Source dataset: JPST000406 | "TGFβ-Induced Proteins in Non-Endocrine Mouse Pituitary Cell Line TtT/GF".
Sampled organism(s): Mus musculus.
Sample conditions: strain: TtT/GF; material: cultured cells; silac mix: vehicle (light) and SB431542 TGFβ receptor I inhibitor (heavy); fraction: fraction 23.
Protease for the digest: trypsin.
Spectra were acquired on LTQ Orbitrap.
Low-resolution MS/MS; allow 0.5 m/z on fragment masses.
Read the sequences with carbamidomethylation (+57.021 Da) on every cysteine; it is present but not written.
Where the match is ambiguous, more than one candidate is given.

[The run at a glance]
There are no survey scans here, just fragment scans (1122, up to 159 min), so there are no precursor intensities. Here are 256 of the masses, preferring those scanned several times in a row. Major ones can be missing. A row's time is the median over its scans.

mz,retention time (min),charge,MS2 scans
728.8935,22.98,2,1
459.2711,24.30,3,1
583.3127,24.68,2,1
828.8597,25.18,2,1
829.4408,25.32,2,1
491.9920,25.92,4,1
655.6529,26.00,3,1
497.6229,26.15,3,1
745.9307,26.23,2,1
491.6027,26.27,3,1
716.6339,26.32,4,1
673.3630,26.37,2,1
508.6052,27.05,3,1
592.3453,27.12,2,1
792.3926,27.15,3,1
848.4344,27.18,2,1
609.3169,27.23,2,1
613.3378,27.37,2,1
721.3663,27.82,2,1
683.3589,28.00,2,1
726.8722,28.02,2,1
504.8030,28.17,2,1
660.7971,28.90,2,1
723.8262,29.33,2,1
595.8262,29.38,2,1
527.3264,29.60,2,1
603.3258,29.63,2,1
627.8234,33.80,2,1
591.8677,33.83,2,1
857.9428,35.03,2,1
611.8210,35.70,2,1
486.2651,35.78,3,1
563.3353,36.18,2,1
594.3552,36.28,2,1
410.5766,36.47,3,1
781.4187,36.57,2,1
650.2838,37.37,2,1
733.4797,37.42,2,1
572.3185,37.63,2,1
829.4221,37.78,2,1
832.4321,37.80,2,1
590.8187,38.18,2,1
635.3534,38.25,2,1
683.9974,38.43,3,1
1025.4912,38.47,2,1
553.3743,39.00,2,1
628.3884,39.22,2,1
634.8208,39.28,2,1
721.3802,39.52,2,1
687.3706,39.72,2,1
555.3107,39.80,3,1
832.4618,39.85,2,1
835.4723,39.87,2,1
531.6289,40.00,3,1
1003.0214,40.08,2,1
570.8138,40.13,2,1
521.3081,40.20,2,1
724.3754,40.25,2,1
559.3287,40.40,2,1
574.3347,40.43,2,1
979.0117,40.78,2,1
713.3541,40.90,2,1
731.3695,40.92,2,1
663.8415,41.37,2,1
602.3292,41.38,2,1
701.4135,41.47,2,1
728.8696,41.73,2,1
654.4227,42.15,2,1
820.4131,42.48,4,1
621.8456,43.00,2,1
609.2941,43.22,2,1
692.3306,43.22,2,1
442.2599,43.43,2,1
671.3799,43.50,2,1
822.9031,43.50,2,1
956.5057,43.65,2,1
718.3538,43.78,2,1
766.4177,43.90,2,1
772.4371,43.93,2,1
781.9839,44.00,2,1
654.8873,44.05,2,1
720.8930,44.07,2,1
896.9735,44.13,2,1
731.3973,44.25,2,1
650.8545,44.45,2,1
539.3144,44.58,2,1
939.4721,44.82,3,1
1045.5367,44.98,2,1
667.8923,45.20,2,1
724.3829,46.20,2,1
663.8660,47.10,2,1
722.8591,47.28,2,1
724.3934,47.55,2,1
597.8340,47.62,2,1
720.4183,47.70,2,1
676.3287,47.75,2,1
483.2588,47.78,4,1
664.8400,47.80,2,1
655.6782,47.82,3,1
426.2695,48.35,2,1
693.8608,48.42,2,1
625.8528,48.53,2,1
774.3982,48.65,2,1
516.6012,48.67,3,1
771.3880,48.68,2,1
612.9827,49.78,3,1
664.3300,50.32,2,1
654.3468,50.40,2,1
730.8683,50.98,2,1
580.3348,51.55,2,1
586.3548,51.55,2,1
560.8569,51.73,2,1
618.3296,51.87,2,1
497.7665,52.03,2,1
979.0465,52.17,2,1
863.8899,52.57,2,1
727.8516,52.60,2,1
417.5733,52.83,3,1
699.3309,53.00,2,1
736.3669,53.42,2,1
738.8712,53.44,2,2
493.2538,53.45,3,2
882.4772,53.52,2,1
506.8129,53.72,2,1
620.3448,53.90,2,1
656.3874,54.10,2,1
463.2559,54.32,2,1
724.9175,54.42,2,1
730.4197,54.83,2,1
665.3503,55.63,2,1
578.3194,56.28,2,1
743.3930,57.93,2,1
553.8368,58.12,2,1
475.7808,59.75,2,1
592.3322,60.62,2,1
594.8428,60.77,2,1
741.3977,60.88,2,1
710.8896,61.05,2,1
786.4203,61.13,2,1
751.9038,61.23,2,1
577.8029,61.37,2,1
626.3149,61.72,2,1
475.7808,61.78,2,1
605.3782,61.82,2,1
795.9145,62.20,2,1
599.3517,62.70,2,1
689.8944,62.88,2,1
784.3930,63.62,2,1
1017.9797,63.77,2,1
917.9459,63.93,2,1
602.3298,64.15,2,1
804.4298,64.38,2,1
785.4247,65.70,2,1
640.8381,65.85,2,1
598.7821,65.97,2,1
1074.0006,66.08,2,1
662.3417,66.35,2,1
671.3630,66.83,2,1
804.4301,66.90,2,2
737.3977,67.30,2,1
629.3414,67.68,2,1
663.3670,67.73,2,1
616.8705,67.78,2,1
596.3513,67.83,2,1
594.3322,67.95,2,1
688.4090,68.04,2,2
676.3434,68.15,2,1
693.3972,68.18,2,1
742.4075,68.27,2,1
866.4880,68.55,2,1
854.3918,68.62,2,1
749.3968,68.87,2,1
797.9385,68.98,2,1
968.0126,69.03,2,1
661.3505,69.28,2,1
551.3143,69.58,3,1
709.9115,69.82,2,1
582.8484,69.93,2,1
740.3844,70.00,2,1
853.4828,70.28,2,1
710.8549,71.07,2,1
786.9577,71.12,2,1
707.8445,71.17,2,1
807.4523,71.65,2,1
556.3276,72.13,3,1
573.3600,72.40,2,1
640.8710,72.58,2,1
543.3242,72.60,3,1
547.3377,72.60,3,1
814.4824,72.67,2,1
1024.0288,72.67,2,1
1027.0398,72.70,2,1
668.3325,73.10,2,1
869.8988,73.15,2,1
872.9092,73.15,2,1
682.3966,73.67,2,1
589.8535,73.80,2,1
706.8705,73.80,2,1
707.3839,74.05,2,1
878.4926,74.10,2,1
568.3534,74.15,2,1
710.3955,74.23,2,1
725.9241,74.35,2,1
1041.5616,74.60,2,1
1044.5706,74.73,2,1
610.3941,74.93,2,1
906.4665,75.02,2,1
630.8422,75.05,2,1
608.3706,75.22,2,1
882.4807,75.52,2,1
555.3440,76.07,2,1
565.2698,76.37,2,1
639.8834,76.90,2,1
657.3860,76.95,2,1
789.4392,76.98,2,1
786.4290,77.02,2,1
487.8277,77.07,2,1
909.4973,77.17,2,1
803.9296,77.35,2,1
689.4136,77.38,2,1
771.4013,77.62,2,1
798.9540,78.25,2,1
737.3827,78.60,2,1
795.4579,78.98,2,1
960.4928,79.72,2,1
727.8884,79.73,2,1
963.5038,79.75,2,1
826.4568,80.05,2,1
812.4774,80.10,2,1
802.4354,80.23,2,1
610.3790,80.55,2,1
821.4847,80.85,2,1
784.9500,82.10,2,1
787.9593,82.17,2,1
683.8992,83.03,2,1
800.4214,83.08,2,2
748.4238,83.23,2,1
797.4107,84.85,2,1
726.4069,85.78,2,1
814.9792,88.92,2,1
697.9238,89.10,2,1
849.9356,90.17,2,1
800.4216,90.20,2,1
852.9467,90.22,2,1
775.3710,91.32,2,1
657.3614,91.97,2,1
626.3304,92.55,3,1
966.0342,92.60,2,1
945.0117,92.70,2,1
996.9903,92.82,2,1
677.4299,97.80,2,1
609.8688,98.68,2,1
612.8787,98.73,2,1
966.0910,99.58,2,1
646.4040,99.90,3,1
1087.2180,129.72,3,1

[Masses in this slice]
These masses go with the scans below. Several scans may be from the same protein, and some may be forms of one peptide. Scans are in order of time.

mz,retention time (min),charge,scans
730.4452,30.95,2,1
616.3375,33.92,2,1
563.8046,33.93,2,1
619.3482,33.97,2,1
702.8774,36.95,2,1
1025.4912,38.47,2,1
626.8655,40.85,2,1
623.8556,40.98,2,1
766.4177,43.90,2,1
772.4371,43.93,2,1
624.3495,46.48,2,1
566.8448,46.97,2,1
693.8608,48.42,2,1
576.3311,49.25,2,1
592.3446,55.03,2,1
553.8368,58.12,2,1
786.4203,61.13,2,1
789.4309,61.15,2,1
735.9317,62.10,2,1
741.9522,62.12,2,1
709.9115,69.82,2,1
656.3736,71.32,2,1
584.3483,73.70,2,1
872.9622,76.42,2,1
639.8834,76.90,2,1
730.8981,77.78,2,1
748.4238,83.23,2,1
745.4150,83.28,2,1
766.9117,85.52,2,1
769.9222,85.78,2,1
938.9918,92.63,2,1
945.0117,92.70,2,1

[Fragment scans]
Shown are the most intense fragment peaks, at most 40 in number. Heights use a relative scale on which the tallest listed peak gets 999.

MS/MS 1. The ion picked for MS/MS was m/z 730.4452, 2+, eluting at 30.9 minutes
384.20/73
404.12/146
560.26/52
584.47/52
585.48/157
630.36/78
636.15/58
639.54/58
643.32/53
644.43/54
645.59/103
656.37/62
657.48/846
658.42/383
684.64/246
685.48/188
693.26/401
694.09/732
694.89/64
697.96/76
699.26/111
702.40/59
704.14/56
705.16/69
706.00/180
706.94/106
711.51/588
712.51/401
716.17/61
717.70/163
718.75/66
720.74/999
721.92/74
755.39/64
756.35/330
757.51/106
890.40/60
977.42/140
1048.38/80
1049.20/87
Candidate sequences:
1. VAVAAASK[+6.0201]PHVEIR[+6.0201]: 0.65
2. other: 0.35
Source protein: Cellular retinoic acid-binding protein 1 (Crabp1, P62965), if the peptide is right
Assignments:
756.35,y6
890.40,y7 +K[+6.0201]
977.42,y8 +S
1048.38,y9 +A
560.26,y10 2+ +A
645.59,y12 2+ +VA
704.14,b8
384.20,a5
757.51,y6 13C

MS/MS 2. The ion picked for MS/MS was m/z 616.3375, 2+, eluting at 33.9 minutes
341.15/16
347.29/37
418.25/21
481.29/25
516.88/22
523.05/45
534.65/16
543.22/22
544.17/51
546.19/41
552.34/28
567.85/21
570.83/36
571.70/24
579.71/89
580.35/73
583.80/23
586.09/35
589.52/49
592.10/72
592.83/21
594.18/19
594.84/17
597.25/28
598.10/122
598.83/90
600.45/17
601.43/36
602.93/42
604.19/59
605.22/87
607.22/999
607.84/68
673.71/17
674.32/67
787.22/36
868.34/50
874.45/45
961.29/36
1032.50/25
Candidate sequences:
1. QAASSLQQASLK: 0.99
Source protein: Stress-70 protein, mitochondrial (Hspa9, P38647)
Assignments:
347.29,y3 +SLK
418.25,y4 +A
546.19,y5 +Q
674.32,y6 +Q
874.45,y8 +SL
481.29,y9 2+ +S
1032.50,y10 +A
516.88,y10 2+
552.34,y11 2+ +A
341.15,b4-NH3
868.34,b9-NH3
607.22,prec-H2O 2+

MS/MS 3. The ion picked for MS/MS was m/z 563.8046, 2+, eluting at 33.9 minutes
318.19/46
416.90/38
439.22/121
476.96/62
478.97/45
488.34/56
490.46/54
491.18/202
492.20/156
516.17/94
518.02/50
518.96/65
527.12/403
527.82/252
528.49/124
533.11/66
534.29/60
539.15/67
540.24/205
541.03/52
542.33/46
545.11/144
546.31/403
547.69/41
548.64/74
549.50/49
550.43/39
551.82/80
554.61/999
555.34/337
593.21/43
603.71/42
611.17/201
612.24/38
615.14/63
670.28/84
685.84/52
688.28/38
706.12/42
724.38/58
Candidate sequences:
1. VATMLATGSNR[+6.0201]: 0.99
Source protein: Growth hormone-inducible transmembrane protein (Ghitm, Q91VC9)
Assignments:
439.22,y4
540.24,y5 +T
611.17,y6 +A
724.38,y7 +L
516.17,b5
688.28,b7 +AT
593.21,y6-H2O
670.28,b7-H2O
554.61,prec-H2O 2+
612.24,y6 13C

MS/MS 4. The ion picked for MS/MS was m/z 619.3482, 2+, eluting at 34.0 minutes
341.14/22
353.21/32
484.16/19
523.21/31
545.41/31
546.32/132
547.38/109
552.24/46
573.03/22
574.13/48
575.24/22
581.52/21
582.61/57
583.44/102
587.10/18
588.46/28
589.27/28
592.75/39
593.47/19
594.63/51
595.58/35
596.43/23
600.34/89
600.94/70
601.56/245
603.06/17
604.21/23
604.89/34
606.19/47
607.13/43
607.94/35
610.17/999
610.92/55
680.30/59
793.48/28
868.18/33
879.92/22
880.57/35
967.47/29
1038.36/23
Against scan 2, this peptide measures about 6.02 Da heavier. Moved by the same mass: that scan's y3 to 353.21, y5 to 552.24, y6 to 680.30, y8 to 880.57.
Candidate sequences:
1. QAASSLQQASLK[+6.0201]: 0.99
Source protein: Stress-70 protein, mitochondrial (Hspa9, P38647)
Assignments:
353.21,y3 +SLK[+6.0201]
552.24,y5 +QA
680.30,y6 +Q
793.48,y7 +L
880.57,y8 +S
967.47,y9 +S
546.32,y11-H2O 2+
341.14,b4-NH3
610.17,prec-H2O 2+

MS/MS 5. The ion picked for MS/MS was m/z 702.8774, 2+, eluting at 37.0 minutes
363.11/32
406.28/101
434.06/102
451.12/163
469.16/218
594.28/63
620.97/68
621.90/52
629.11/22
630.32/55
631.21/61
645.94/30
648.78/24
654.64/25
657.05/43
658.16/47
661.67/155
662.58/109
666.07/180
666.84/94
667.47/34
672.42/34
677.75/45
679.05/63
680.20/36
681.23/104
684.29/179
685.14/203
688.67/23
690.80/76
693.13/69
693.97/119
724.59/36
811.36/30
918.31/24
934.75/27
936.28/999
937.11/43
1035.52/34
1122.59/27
Candidate sequences:
1. GGPASVPSASPGTSVK[+6.0201]: 0.90
Source protein: Cytoplasmic dynein 1 light intermediate chain 2 (Dync1li2, Q6PDL0)
Assignments:
594.28,y6
681.23,y7 +S
936.28,y10 +PSA
1035.52,y11 +V
1122.59,y12 +S
645.94,y14 2+ +PA
469.16,b6
811.36,b10
918.31,y10-H2O
451.12,b6-H2O
693.97,prec-H2O 2+
937.11,y10 13C

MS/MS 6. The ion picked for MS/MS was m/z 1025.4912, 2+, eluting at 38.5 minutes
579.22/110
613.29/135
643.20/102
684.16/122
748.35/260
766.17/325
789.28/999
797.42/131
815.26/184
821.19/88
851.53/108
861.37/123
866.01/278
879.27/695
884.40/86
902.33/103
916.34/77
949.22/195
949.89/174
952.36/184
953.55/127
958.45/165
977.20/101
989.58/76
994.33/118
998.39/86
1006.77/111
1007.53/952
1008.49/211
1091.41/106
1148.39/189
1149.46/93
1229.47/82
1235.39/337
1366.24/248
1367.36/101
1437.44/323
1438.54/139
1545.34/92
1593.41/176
Candidate sequences:
1. AFTHGVAMSGGGGVNMASHQK[+6.0201]: 0.99
Source protein: Gamma-adducin (Add3, Q9QYB5)
Assignments:
821.19,y7
977.20,y9 +GV
1091.41,y11 +GG
1148.39,y12 +G
1235.39,y13 +S
1437.44,y15 +AM
797.42,y17 2+ +GV
866.01,y18 2+ +H
916.34,y19 2+ +T
989.58,y20 2+ +F
684.16,b7
815.26,b8 +M
1229.47,b14
949.22,b20 2+
902.33,b9 or y8-H2O
1149.46,y12 13C
1438.54,y15 13C

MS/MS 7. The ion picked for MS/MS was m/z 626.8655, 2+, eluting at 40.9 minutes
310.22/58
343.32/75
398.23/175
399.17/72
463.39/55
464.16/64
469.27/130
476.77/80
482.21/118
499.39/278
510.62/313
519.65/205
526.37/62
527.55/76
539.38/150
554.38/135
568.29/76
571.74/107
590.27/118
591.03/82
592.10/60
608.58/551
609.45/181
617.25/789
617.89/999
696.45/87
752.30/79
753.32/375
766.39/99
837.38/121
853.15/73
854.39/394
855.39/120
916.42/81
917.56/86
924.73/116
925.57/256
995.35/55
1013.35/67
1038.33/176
Candidate sequences:
1. ITIATGQVAGTSK[+6.0201]: 0.99
Source protein: Echinoderm microtubule-associated protein-like 1 (Eml1, Q05BC3)
Assignments:
398.23,y4
469.27,y5 +A
568.29,y6 +V
696.45,y7 +Q
753.32,y8 +G
854.39,y9 +T
925.57,y10 +A
463.39,y10 2+
1038.33,y11 +I
519.65,y11 2+
1013.35,b11
310.22,b3-H2O
482.21,b5-H2O
539.38,b6-H2O
766.39,b8-H2O
995.35,b11-H2O
837.38,b9-H2O or y9-NH3
617.89,prec-H2O 2+

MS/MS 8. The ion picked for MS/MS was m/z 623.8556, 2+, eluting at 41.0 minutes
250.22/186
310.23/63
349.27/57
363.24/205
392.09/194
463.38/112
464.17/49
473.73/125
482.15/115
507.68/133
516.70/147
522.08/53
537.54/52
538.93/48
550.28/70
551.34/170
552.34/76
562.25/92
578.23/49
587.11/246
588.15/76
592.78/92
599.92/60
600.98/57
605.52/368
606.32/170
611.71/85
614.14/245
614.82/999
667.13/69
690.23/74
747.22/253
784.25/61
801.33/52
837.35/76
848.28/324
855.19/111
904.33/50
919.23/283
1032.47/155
Against scan 7, this peptide measures about 6.02 Da lighter. Moved by the same mass: that scan's y4 to 392.09, y5 to 463.38, y6 to 562.25, y7 to 690.23, y8 to 747.22.
Candidate sequences:
1. ITIATGQVAGTSK: 0.99
Source protein: Echinoderm microtubule-associated protein-like 1 (Eml1, Q05BC3)
Assignments:
392.09,y4
463.38,y5 +A
562.25,y6 +V
690.23,y7 +Q
747.22,y8 +G
848.28,y9 +T
919.23,y10 +A
1032.47,y11 +I
516.70,y11 2+
784.25,b8
855.19,b9 +A
507.68,y11-H2O 2+
310.23,b3-H2O
482.15,b5-H2O
667.13,b7-H2O
837.35,b9-H2O
614.82,prec-H2O 2+

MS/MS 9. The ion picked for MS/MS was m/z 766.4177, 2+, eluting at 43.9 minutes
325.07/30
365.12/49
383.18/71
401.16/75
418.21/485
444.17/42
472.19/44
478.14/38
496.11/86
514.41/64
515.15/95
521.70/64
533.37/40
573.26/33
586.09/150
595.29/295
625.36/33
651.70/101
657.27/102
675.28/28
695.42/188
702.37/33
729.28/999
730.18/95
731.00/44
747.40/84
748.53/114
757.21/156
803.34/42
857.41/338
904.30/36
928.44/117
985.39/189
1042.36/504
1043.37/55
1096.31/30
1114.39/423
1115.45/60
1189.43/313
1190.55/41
Candidate sequences:
1. AASIFGGAKPVDTAAR: 0.99
Source protein: Eukaryotic translation initiation factor 4B (Eif4b, Q8BGD9)
Assignments:
418.21,y4
533.37,y5 +D
729.28,y7 +PV
857.41,y8 +K
928.44,y9 +A
985.39,y10 +G
1042.36,y11 +G
521.70,y11 2+
1189.43,y12 +F
595.29,y12 2+
651.70,y13 2+ +I
695.42,y14 2+ +S
675.28,b8
803.34,b9 +K
1114.39,b12 +PVD
401.16,y4-NH3
515.15,y5-H2O
325.07,b4-H2O
472.19,b5-H2O
586.09,b7-H2O
657.27,b8-H2O
1096.31,b12-H2O
757.21,prec-H2O 2+
730.18,y7 13C
1043.37,y11 13C
1115.45,b12 13C
1190.55,y12 13C

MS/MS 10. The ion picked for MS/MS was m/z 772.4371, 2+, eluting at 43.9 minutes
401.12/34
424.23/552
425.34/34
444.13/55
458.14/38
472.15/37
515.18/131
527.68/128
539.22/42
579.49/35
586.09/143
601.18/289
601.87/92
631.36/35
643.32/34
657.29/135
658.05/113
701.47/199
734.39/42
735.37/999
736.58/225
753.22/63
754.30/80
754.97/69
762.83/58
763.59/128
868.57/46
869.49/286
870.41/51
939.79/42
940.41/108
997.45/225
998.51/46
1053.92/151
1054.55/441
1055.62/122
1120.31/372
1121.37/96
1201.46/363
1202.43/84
Compared with scan 9, the neutral mass is about 12.04 Da heavier. Moved by the same mass, divided by the ion's charge: that scan's y8 to 869.49, y9 to 940.41, y10 to 997.45, y11 to 1054.55, y11 2+ to 527.68.
Candidate sequences:
1. AASIFGGAK[+6.0201]PVDTAAR[+6.0201]: 0.99
Source protein: Eukaryotic translation initiation factor 4B (Eif4b, Q8BGD9)
Assignments:
424.23,y4
539.22,y5 +D
735.37,y7 +PV
869.49,y8 +K[+6.0201]
940.41,y9 +A
997.45,y10 +G
1054.55,y11 +G
527.68,y11 2+
1201.46,y12 +F
601.18,y12 2+
701.47,y14 2+ +SI
472.15,b5-H2O
586.09,b7-H2O
657.29,b8-H2O
763.59,prec-H2O 2+
425.34,y4 13C
870.41,y8 13C
998.51,y10 13C
1055.62,y11 13C
1202.43,y12 13C

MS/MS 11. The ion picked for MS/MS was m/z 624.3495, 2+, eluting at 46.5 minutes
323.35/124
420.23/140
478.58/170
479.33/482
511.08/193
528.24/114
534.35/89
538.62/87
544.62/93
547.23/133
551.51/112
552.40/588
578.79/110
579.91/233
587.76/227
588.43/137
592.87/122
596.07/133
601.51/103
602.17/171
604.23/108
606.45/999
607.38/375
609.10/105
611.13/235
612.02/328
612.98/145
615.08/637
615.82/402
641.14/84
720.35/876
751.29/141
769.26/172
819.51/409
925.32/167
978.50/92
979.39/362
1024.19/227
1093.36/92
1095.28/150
Candidate sequences:
1. GPNCVIQGVVAK[+6.0201]: 0.99
Source protein: Structural maintenance of chromosomes flexible hinge domain-containing protein 1 (Smchd1, Q6P5D8)
Assignments:
323.35,y3 +VAK[+6.0201]
479.33,y5 +GV
720.35,y7 +IQ
819.51,y8 +V
979.39,y9 +C
1093.36,y10 +N
547.23,y10 2+
596.07,y11 2+ +P
528.24,b5
641.14,b6 +I
769.26,b7 +Q
925.32,b9 +GV
1095.28,b11 +VA
511.08,b5-NH3
751.29,b7-H2O
615.08,prec-H2O 2+

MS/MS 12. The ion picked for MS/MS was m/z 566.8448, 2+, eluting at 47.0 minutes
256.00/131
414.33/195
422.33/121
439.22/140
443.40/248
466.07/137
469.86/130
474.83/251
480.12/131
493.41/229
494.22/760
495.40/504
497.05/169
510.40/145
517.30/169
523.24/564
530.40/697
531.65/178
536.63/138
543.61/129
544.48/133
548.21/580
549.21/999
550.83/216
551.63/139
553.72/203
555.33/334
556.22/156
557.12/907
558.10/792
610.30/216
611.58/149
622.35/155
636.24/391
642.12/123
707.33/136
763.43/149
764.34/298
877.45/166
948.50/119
Candidate sequences:
1. ALALQLNQQK[+6.0201]: 0.99
Source protein: Dystonin (Dst, Q91ZU6)
Assignments:
523.24,y4
636.24,y5 +L
764.34,y6 +Q
877.45,y7 +L
439.22,y7 2+
948.50,y8 +A
474.83,y8 2+
256.00,b3 +ALA
610.30,b6 +LQL
480.12,b5-NH3
707.33,b7-NH3

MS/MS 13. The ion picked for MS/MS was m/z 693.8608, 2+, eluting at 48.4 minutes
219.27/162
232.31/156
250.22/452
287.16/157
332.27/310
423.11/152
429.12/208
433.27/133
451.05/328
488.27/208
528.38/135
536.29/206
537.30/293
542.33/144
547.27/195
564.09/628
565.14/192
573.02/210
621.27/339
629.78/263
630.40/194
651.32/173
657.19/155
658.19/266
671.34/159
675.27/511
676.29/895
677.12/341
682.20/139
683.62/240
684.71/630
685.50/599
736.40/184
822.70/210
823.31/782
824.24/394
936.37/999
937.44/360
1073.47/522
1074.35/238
Candidate sequences:
1. GANAHLSTFSFTK[+6.0201]: 0.99
Source protein: Extended synaptotagmin-2 (Esyt2, Q3TZZ7)
Assignments:
488.27,y4
736.40,y6 +TF
823.31,y7 +S
936.37,y8 +L
1073.47,y9 +H
537.30,y9 2+
573.02,y10 2+ +A
629.78,y11 2+ +N
451.05,b5
564.09,b6 +L
651.32,b7 +S
528.38,y9-H2O 2+
423.11,a5
684.71,prec-H2O 2+
565.14,b6 13C
824.24,y7 13C
937.44,y8 13C
1074.35,y9 13C

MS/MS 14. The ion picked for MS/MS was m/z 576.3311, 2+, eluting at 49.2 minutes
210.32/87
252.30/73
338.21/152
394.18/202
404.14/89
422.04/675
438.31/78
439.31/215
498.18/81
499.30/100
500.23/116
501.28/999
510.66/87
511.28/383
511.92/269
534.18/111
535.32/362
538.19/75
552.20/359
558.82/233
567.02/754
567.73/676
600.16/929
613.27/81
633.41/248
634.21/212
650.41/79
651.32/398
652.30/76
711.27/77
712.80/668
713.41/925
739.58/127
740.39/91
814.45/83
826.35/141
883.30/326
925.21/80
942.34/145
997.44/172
Candidate sequences:
1. GPNGLLVYQGK[+6.0201]: 0.99
Source protein: NADH-cytochrome b5 reductase 3 (Cyb5r3, Q9DCN2)
Assignments:
338.21,y3 +QGK[+6.0201]
501.28,y4 +Y
600.16,y5 +V
713.41,y6 +L
826.35,y7 +L
883.30,y8 +G
997.44,y9 +N
499.30,y9 2+
439.31,b5
552.20,b6 +L
651.32,b7 +V
814.45,b8 +Y
942.34,b9 +Q
534.18,b6-H2O
633.41,b7-H2O
925.21,b9-NH3
567.02,prec-H2O 2+
652.30,b7 13C

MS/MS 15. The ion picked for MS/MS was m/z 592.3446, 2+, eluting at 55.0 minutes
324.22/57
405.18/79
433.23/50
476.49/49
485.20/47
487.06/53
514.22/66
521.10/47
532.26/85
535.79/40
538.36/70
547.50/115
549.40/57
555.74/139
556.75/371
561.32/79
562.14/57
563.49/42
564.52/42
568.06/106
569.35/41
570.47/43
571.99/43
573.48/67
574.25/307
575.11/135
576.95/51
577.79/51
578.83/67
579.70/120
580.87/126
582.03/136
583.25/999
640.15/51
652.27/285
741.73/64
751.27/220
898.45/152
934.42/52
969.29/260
Candidate sequences:
1. LTAFVNTLNGK[+6.0201]: 0.99
Source protein: 26S proteasome non-ATPase regulatory subunit 4 (Psmd4, O35226)
Assignments:
324.22,y3 +NGK[+6.0201]
538.36,y5 +TL
652.27,y6 +N
751.27,y7 +V
898.45,y8 +F
969.29,y9 +A
485.20,y9 2+
535.79,y10 2+ +T
433.23,b4
532.26,b5 +V
514.22,b5-H2O
405.18,a4
583.25,prec-H2O 2+

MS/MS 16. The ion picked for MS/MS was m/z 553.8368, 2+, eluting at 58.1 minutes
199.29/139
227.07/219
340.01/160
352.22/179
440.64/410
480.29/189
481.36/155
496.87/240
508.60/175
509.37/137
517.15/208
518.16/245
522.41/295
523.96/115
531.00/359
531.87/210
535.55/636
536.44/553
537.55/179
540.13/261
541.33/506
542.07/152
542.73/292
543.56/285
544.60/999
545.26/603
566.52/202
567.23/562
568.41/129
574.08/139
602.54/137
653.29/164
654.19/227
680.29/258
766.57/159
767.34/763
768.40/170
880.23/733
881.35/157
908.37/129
Candidate sequences:
1. LLISLSQGNR[+6.0201]: 0.99
Source protein: Annexin A11 (Anxa11, P97384)
Assignments:
352.22,y3 +GNR[+6.0201]
480.29,y4 +Q
567.23,y5 +S
680.29,y6 +L
767.34,y7 +S
880.23,y8 +I
440.64,y8 2+
227.07,b2 +LL
340.01,b3 +I
540.13,b5 +SL
522.41,b5-H2O
908.37,b9-H2O
199.29,a2
544.60,prec-H2O 2+
568.41,y5 13C
768.40,y7 13C
881.35,y8 13C

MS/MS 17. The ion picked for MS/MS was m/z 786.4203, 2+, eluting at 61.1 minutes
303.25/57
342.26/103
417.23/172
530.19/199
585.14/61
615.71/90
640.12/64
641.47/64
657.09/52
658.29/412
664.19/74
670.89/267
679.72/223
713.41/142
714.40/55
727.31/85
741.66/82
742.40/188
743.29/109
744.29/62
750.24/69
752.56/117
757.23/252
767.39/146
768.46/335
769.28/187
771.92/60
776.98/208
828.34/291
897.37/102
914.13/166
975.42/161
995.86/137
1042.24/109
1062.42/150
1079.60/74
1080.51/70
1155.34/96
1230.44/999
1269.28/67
Candidate sequences:
1. VNQPASFAVQLNGAR: 0.99
Source protein: Filamin-C (Flnc, Q8VHX6)
Assignments:
303.25,y3 +GAR
417.23,y4 +N
530.19,y5 +L
658.29,y6 +Q
757.23,y7 +V
828.34,y8 +A
975.42,y9 +F
1062.42,y10 +S
1230.44,y12 +PA
615.71,y12 2+
679.72,y13 2+ +Q
342.26,b3 +VNQ
914.13,b9
1042.24,b10 +Q
1155.34,b11 +L
640.12,y6-H2O
670.89,y13-H2O 2+
727.31,b7-NH3
897.37,b9-NH3

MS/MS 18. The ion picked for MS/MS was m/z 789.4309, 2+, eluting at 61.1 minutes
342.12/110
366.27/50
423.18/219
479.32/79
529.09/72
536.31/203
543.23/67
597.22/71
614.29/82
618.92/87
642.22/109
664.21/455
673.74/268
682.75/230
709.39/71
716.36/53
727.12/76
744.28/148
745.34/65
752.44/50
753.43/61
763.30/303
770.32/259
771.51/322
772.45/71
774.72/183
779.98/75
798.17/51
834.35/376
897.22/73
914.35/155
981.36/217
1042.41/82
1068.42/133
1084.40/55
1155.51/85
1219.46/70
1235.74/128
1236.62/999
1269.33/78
Relative to scan 17, the neutral mass is about 6.02 Da heavier. Recurring here: that scan's b3, b9, b10 and b11. Shifted by that mass: that scan's y4 to 423.18, y5 to 536.31, y6 to 664.21, y7 to 763.30, y8 to 834.35.
Candidate sequences:
1. VNQPASFAVQLNGAR[+6.0201]: 0.99
Source protein: Filamin-C (Flnc, Q8VHX6)
Assignments:
423.18,y4
536.31,y5 +L
664.21,y6 +Q
763.30,y7 +V
834.35,y8 +A
981.36,y9 +F
1068.42,y10 +S
1236.62,y12 +PA
618.92,y12 2+
682.75,y13 2+ +Q
342.12,b3 +VNQ
597.22,b6 +PAS
744.28,b7 +F
914.35,b9 +AV
1042.41,b10 +Q
1155.51,b11 +L
1269.33,b12 +N
1219.46,y12-NH3
673.74,y13-H2O 2+
727.12,b7-NH3
798.17,b8-NH3
897.22,b9-NH3
716.36,a7

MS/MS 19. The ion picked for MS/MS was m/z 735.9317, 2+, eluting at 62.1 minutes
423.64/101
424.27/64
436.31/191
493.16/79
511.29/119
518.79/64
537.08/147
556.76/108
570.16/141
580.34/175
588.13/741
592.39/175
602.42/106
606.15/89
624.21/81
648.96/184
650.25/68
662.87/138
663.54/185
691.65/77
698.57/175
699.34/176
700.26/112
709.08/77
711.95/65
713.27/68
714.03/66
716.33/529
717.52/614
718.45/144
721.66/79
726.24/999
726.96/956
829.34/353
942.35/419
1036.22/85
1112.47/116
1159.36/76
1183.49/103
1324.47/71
Candidate sequences:
1. SSIAGLLLKPTNEK: 0.99
Source protein: Plectin (Plec, Q9QXS1)
Assignments:
588.13,y5
716.33,y6 +K
829.34,y7 +L
942.35,y8 +L
1112.47,y10 +GL
556.76,y10 2+
1183.49,y11 +A
592.39,y11 2+
648.96,y12 2+ +I
1324.47,b13
662.87,b13 2+
570.16,y5-H2O
624.21,b7-H2O
726.96,prec-H2O 2+

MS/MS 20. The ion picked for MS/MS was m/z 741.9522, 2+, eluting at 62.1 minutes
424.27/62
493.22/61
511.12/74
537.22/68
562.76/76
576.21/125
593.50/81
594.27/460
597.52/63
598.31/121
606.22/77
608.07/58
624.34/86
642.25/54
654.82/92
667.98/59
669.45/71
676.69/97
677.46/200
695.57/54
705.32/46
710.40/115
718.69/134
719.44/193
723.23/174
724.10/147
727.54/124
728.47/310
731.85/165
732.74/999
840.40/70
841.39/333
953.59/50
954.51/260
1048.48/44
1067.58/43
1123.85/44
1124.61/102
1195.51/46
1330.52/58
Against scan 19, this peptide measures about 12.04 Da heavier. Shifted by that mass, divided by the ion's charge: that scan's y6 to 728.47, y7 to 841.39, y8 to 954.51, y10 to 1124.61, y10 2+ to 562.76.
Candidate sequences:
1. SSIAGLLLK[+6.0201]PTNEK[+6.0201]: 0.99
Source protein: Plectin (Plec, Q9QXS1)
Assignments:
594.27,y5
728.47,y6 +K[+6.0201]
841.39,y7 +L
954.51,y8 +L
1067.58,y9 +L
1124.61,y10 +G
562.76,y10 2+
598.31,y11 2+ +A
654.82,y12 2+ +I
642.25,b7
576.21,y5-H2O
710.40,y6-H2O
511.12,b6-H2O
624.34,b7-H2O
732.74,prec-H2O 2+

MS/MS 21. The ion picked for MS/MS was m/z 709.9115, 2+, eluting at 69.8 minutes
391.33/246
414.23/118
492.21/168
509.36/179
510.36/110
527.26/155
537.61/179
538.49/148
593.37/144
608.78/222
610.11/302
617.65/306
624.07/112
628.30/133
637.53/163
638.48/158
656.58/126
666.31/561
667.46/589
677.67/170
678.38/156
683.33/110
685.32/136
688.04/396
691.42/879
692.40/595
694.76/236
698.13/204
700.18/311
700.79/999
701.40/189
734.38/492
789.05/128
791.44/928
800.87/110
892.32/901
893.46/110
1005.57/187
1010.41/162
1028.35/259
Candidate sequences:
1. LATQLTGPVM[+15.9949]PIR[+6.0201]: 0.98
Source protein: Large ribosomal subunit protein eL13 (Rpl13, P47963)
Assignments:
391.33,y3 +PIR[+6.0201]
637.53,y5 +VM[+15.9949]
734.38,y6 +P
791.44,y7 +G
892.32,y8 +T
1005.57,y9 +L
414.23,b4
527.26,b5 +L
628.30,b6 +T
685.32,b7 +G
1028.35,b10 +PVM[+15.9949]
509.36,b5-H2O
1010.41,b10-H2O
700.79,prec-H2O 2+
893.46,y8 13C

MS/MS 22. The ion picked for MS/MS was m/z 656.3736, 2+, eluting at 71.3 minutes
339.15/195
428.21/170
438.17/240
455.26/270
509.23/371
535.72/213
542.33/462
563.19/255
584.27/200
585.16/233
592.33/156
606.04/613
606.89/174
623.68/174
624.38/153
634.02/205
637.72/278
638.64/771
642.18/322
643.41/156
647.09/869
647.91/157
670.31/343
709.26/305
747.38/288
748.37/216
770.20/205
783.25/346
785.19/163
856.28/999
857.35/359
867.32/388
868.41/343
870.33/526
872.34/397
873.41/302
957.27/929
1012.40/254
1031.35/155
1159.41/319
Candidate sequences:
1. GALLSSIQNFQK[+6.0201]: 0.99
Source protein: PX domain-containing protein kinase-like protein (Pxk, Q8BX57)
Assignments:
428.21,y3 +FQK[+6.0201]
542.33,y4 +N
670.31,y5 +Q
783.25,y6 +I
870.33,y7 +S
957.27,y8 +S
535.72,y9 2+ +L
592.33,y10 2+ +L
642.18,b7
770.20,b8 +Q
1031.35,b10 +NF
1159.41,b11 +Q
867.32,b9-NH3
647.09,prec-H2O 2+

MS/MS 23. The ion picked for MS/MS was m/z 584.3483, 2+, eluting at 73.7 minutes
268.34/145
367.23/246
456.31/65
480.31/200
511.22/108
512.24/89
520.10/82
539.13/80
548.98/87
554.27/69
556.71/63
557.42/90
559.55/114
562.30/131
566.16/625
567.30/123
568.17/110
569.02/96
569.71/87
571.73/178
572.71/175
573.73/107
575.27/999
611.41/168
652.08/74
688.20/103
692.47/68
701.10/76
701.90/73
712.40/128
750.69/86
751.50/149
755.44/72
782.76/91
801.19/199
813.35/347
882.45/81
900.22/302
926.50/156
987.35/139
Candidate sequences:
1. GAILTTMLVSR[+6.0201]: 0.99
Source protein: Calcium/calmodulin-dependent protein kinase type II subunit gamma (Camk2g, Q923T9)
Assignments:
268.34,y2 +SR[+6.0201]
367.23,y3 +V
480.31,y4 +L
611.41,y5 +M
712.40,y6 +T
813.35,y7 +T
926.50,y8 +L
456.31,b5
557.42,b6 +T
688.20,b7 +M
900.22,b9 +LV
987.35,b10 +S
882.45,b9-H2O
575.27,prec-H2O 2+

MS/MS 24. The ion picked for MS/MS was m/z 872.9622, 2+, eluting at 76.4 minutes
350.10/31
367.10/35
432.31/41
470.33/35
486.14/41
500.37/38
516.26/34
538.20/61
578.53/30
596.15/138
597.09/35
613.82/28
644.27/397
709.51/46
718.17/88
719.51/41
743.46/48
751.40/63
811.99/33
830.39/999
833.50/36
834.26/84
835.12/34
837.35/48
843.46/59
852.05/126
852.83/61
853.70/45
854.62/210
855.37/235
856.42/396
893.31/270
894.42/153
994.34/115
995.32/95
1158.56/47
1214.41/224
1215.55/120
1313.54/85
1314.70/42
Candidate sequences:
1. AGGFVVGYTPSGNPIFR[+6.0201]: 0.90
Source protein: Exportin-5 (Xpo5, Q924C1)
Assignments:
538.20,y4
893.31,y8
994.34,y9 +T
1214.41,y11 +GY
1313.54,y12 +V
837.35,y16 2+
432.31,b5
751.40,b8 +VGY
852.05,b9 +T
834.26,b9-H2O
835.12,b9-H2O 13C
894.42,y8 13C
1215.55,y11 13C
1314.70,y12 13C

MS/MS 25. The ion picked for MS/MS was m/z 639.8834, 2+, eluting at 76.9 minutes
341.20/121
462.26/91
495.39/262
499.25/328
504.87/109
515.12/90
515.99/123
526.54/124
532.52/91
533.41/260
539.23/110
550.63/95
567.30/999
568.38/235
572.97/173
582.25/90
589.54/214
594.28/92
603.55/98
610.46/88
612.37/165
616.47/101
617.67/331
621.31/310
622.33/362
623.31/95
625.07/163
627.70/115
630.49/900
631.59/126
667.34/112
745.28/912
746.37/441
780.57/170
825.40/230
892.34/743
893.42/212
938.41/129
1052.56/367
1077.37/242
Candidate sequences:
1. LININVLSVCK[+6.0201]: 0.99
Source protein: Very-long-chain 3-oxoacyl-CoA reductase (Hsd17b12, O70503)
Assignments:
499.25,y4
612.37,y5 +L
825.40,y7 +NV
938.41,y8 +I
1052.56,y9 +N
341.20,b3 +LIN
667.34,b6 +INV
780.57,b7 +L
594.28,y5-H2O
630.49,prec-H2O 2+

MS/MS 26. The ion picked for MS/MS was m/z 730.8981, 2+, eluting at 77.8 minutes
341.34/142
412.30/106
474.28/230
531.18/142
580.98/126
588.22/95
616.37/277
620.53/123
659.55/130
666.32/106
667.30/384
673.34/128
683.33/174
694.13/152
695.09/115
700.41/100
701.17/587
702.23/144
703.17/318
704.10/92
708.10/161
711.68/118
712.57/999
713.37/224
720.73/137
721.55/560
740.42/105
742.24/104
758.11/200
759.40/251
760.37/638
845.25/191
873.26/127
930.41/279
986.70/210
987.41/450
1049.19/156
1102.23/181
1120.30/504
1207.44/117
Candidate sequences:
1. AAFALGGLGSGFASTK[+6.0201]: 0.99
Source protein: Multifunctional protein CAD (Cad, B2RQC6)
Assignments:
341.34,y3 +STK[+6.0201]
412.30,y4 +A
616.37,y6 +GF
703.17,y7 +S
760.37,y8 +G
873.26,y9 +L
930.41,y10 +G
987.41,y11 +G
474.28,b5
531.18,b6 +G
588.22,b7 +G
701.17,b8 +L
845.25,b10 +GS
1120.30,b13 +GFA
1207.44,b14 +S
742.24,y8-H2O
683.33,b8-H2O
740.42,b9-H2O
673.34,a8
721.55,prec-H2O 2+
702.23,b8 13C
704.10,y7 13C

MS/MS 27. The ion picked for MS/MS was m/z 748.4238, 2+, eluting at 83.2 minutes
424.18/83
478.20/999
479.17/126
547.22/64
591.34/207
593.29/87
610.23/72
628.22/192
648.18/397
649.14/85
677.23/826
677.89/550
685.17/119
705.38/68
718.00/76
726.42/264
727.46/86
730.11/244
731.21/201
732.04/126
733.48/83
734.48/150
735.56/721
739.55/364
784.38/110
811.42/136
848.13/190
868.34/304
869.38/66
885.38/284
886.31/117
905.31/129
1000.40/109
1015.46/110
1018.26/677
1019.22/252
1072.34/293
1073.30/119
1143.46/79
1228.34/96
Candidate sequences:
1. AAPLAGFGYGLPISR[+6.0201]: 0.99
Source protein: [Pyruvate dehydrogenase (acetyl-transferring)] kinase isozyme 3, mitochondrial (Pdk3, Q922H2)
Assignments:
478.20,y4
591.34,y5 +L
648.18,y6 +G
811.42,y7 +Y
868.34,y8 +G
1015.46,y9 +F
1072.34,y10 +G
1143.46,y11 +A
677.23,y13 2+ +PL
424.18,b5
628.22,b7 +GF
685.17,b8 +G
848.13,b9 +Y
905.31,b10 +G
1018.26,b11 +L
1228.34,b13 +PI
610.23,b7-H2O
1000.40,b11-H2O
739.55,prec-H2O 2+
479.17,y4 13C
649.14,y6 13C
869.38,y8 13C
1019.22,b11 13C
1073.30,y10 13C

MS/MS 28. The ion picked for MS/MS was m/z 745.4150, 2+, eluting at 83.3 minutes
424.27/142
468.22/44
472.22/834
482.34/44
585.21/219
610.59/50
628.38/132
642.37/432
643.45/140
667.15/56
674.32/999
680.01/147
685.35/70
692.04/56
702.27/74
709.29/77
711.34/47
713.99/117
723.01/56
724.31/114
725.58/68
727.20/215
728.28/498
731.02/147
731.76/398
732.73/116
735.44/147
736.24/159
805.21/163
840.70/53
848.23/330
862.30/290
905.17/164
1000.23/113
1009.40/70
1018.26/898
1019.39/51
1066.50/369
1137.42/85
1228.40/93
Compared with scan 27, the neutral mass is about 6.02 Da lighter. The peaks in common include that scan's b5, b7, b8, b9, b10, b11 and b13. Moved by the same mass: scan 27's y4 to 472.22, y5 to 585.21, y6 to 642.37, y7 to 805.21, y8 to 862.30.
Candidate sequences:
1. AAPLAGFGYGLPISR: 0.99
Source protein: [Pyruvate dehydrogenase (acetyl-transferring)] kinase isozyme 3, mitochondrial (Pdk3, Q922H2)
Assignments:
472.22,y4
585.21,y5 +L
642.37,y6 +G
805.21,y7 +Y
862.30,y8 +G
1009.40,y9 +F
1066.50,y10 +G
1137.42,y11 +A
674.32,y13 2+ +PL
424.27,b5
628.38,b7 +GF
685.35,b8 +G
848.23,b9 +Y
905.17,b10 +G
1018.26,b11 +L
1228.40,b13 +PI
667.15,b8-H2O
1000.23,b11-H2O
736.24,prec-H2O 2+
643.45,y6 13C
1019.39,b11 13C

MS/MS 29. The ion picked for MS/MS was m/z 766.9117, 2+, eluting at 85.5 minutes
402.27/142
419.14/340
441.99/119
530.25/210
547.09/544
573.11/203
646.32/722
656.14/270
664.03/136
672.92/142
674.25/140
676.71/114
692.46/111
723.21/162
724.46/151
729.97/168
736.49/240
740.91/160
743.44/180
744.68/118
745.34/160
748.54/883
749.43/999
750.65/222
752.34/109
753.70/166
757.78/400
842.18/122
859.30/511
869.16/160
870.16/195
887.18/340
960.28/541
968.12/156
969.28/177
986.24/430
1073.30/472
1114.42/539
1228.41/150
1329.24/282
Candidate sequences:
1. GMLSALTNVVQNTGK: 0.99
Source protein: Protein Noxp20 (Fam114a1, Q9D281)
Assignments:
419.14,y4
547.09,y5 +Q
646.32,y6 +V
745.34,y7 +V
859.30,y8 +N
960.28,y9 +T
1073.30,y10 +L
672.92,y13 2+ +LSA
573.11,b6
674.25,b7 +T
887.18,b9 +NV
986.24,b10 +V
1114.42,b11 +Q
1228.41,b12 +N
842.18,y8-NH3
441.99,b5-H2O
656.14,b7-H2O
869.16,b9-H2O
870.16,b9-NH3
969.28,b10-NH3
757.78,prec-H2O 2+

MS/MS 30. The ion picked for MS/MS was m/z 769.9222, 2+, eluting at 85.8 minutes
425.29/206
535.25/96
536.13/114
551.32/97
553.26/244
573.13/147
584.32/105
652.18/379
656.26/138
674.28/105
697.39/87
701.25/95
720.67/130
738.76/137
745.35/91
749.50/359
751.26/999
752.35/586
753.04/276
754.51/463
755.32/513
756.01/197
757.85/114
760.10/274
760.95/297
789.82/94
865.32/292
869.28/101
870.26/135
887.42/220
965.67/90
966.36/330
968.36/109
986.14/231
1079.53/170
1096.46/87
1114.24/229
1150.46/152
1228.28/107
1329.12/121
Relative to scan 29, the neutral mass is about 6.02 Da heavier. Shared peaks include scan 29's b6, b7, b9, b11 and b12. Moved by the same mass: that scan's y4 to 425.29, y5 to 553.26, y6 to 652.18, y7 to 751.26, y8 to 865.32.
Candidate sequences:
1. GMLSALTNVVQNTGK[+6.0201]: 0.99
Source protein: Protein Noxp20 (Fam114a1, Q9D281)
Assignments:
425.29,y4
553.26,y5 +Q
652.18,y6 +V
751.26,y7 +V
865.32,y8 +N
966.36,y9 +T
1079.53,y10 +L
1150.46,y11 +A
573.13,b6
674.28,b7 +T
887.42,b9 +NV
1114.24,b11 +VQ
1228.28,b12 +N
536.13,y5-NH3
656.26,b7-H2O
869.28,b9-H2O
870.26,b9-NH3
968.36,b10-H2O
1096.46,b11-H2O
760.95,prec-H2O 2+
752.35,y7 13C

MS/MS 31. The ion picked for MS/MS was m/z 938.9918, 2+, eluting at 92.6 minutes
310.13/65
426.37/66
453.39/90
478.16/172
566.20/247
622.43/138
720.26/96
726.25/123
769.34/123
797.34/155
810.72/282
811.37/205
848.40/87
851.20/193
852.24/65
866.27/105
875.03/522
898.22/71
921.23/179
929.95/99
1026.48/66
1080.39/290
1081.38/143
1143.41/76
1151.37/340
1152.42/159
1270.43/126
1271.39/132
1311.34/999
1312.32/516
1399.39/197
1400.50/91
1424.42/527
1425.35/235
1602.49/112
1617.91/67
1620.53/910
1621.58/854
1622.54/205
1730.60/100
Candidate sequences:
1. AGKPVICATQMLESMIK: 0.99
Source protein: Pyruvate kinase PKM (Pkm, P52480)
Assignments:
478.16,y4
720.26,y6 +LE
851.20,y7 +M
1080.39,y9 +TQ
1151.37,y10 +A
1311.34,y11 +C
1424.42,y12 +I
1620.53,y14 +PV
810.72,y14 2+
875.03,y15 2+ +K
566.20,b6
726.25,b7 +C
797.34,b8 +A
898.22,b9 +T
1026.48,b10 +Q
1270.43,b12 +ML
1399.39,b13 +E
1730.60,b16 +SMI
1602.49,y14-H2O
929.95,prec-H2O 2+
852.24,y7 13C
1081.38,y9 13C
1152.42,y10 13C
1312.32,y11 13C
1400.50,b13 13C
1425.35,y12 13C
1621.58,y14 13C

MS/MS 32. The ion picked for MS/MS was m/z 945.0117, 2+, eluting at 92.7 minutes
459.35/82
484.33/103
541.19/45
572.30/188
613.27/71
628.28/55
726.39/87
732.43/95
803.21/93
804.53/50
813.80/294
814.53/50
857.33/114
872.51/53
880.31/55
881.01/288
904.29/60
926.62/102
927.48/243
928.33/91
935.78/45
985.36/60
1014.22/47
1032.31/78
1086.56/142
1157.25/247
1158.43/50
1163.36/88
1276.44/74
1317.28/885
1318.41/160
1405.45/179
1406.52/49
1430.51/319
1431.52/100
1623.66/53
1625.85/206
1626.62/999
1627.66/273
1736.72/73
Candidate sequences:
1. AGK[+6.0201]PVICATQMLESMIK[+6.0201]: 0.99
Source protein: Pyruvate kinase PKM (Pkm, P52480)
Assignments:
613.27,y5
726.39,y6 +L
857.33,y7 +M
985.36,y8 +Q
1086.56,y9 +T
1157.25,y10 +A
1317.28,y11 +C
1430.51,y12 +I
1626.62,y14 +PV
813.80,y14 2+
881.01,y15 2+ +K[+6.0201]
459.35,b5
572.30,b6 +I
732.43,b7 +C
803.21,b8 +A
904.29,b9 +T
1032.31,b10 +Q
1163.36,b11 +M
1276.44,b12 +L
1405.45,b13 +E
1623.66,b15 +SM
1736.72,b16 +I
1014.22,b10-H2O
484.33,y4 or y8-H2O 2+
935.78,prec-H2O 2+
1158.43,y10 13C
1318.41,y11 13C
1406.52,b13 13C
1431.52,y12 13C
1627.66,y14 13C

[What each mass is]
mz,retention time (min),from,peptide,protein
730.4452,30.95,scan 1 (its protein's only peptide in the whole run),VAVAAASK[+6.0201]PHVEIR[+6.0201] (uncertain),"Crabp1, if the peptide is right (rests on one peptide)"
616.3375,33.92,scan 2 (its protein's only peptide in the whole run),QAASSLQQASLK,Hspa9 (rests on one peptide)
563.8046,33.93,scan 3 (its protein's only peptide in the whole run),VATMLATGSNR[+6.0201],Ghitm (rests on one peptide)
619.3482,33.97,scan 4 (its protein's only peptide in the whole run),QAASSLQQASLK[+6.0201],Hspa9 (rests on one peptide)
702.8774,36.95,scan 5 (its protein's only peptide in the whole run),GGPASVPSASPGTSVK[+6.0201],Dync1li2 (rests on one peptide)
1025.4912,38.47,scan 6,AFTHGVAMSGGGGVNMASHQK[+6.0201],Add3
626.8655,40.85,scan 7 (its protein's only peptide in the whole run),ITIATGQVAGTSK[+6.0201],Eml1 (rests on one peptide)
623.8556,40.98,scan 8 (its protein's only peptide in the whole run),ITIATGQVAGTSK,Eml1 (rests on one peptide)
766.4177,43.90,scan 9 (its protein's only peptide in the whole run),AASIFGGAKPVDTAAR,Eif4b (rests on one peptide)
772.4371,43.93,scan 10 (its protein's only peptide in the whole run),AASIFGGAK[+6.0201]PVDTAAR[+6.0201],Eif4b (rests on one peptide)
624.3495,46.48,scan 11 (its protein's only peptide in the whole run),GPNCVIQGVVAK[+6.0201],Smchd1 (rests on one peptide)
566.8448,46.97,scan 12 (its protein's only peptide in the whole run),ALALQLNQQK[+6.0201],Dst (rests on one peptide)
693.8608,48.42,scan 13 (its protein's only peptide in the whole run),GANAHLSTFSFTK[+6.0201],Esyt2 (rests on one peptide)
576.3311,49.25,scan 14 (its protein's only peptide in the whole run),GPNGLLVYQGK[+6.0201],Cyb5r3 (rests on one peptide)
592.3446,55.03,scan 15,LTAFVNTLNGK[+6.0201],Psmd4
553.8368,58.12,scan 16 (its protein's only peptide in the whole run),LLISLSQGNR[+6.0201],Anxa11 (rests on one peptide)
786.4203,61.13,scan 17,VNQPASFAVQLNGAR,Flnc
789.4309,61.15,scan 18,VNQPASFAVQLNGAR[+6.0201],Flnc
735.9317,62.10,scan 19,SSIAGLLLKPTNEK,Plec
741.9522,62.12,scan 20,SSIAGLLLK[+6.0201]PTNEK[+6.0201],Plec
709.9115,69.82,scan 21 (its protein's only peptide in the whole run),LATQLTGPVM[+15.9949]PIR[+6.0201],Rpl13 (rests on one peptide)
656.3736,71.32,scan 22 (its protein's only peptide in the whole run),GALLSSIQNFQK[+6.0201],Pxk (rests on one peptide)
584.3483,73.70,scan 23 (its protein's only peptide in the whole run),GAILTTMLVSR[+6.0201],Camk2g (rests on one peptide)
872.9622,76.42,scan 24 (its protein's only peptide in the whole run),AGGFVVGYTPSGNPIFR[+6.0201],Xpo5 (rests on one peptide)
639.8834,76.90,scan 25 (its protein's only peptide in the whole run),LININVLSVCK[+6.0201],Hsd17b12 (rests on one peptide)
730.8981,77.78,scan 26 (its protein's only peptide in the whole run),AAFALGGLGSGFASTK[+6.0201],Cad (rests on one peptide)
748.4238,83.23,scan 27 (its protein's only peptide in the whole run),AAPLAGFGYGLPISR[+6.0201],Pdk3 (rests on one peptide)
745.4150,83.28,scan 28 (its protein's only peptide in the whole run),AAPLAGFGYGLPISR,Pdk3 (rests on one peptide)
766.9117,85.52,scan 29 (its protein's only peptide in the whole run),GMLSALTNVVQNTGK,Fam114a1 (rests on one peptide)
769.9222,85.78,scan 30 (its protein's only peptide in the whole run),GMLSALTNVVQNTGK[+6.0201],Fam114a1 (rests on one peptide)
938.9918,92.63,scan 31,AGKPVICATQMLESMIK,Pkm
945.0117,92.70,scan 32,AGK[+6.0201]PVICATQMLESMIK[+6.0201],Pkm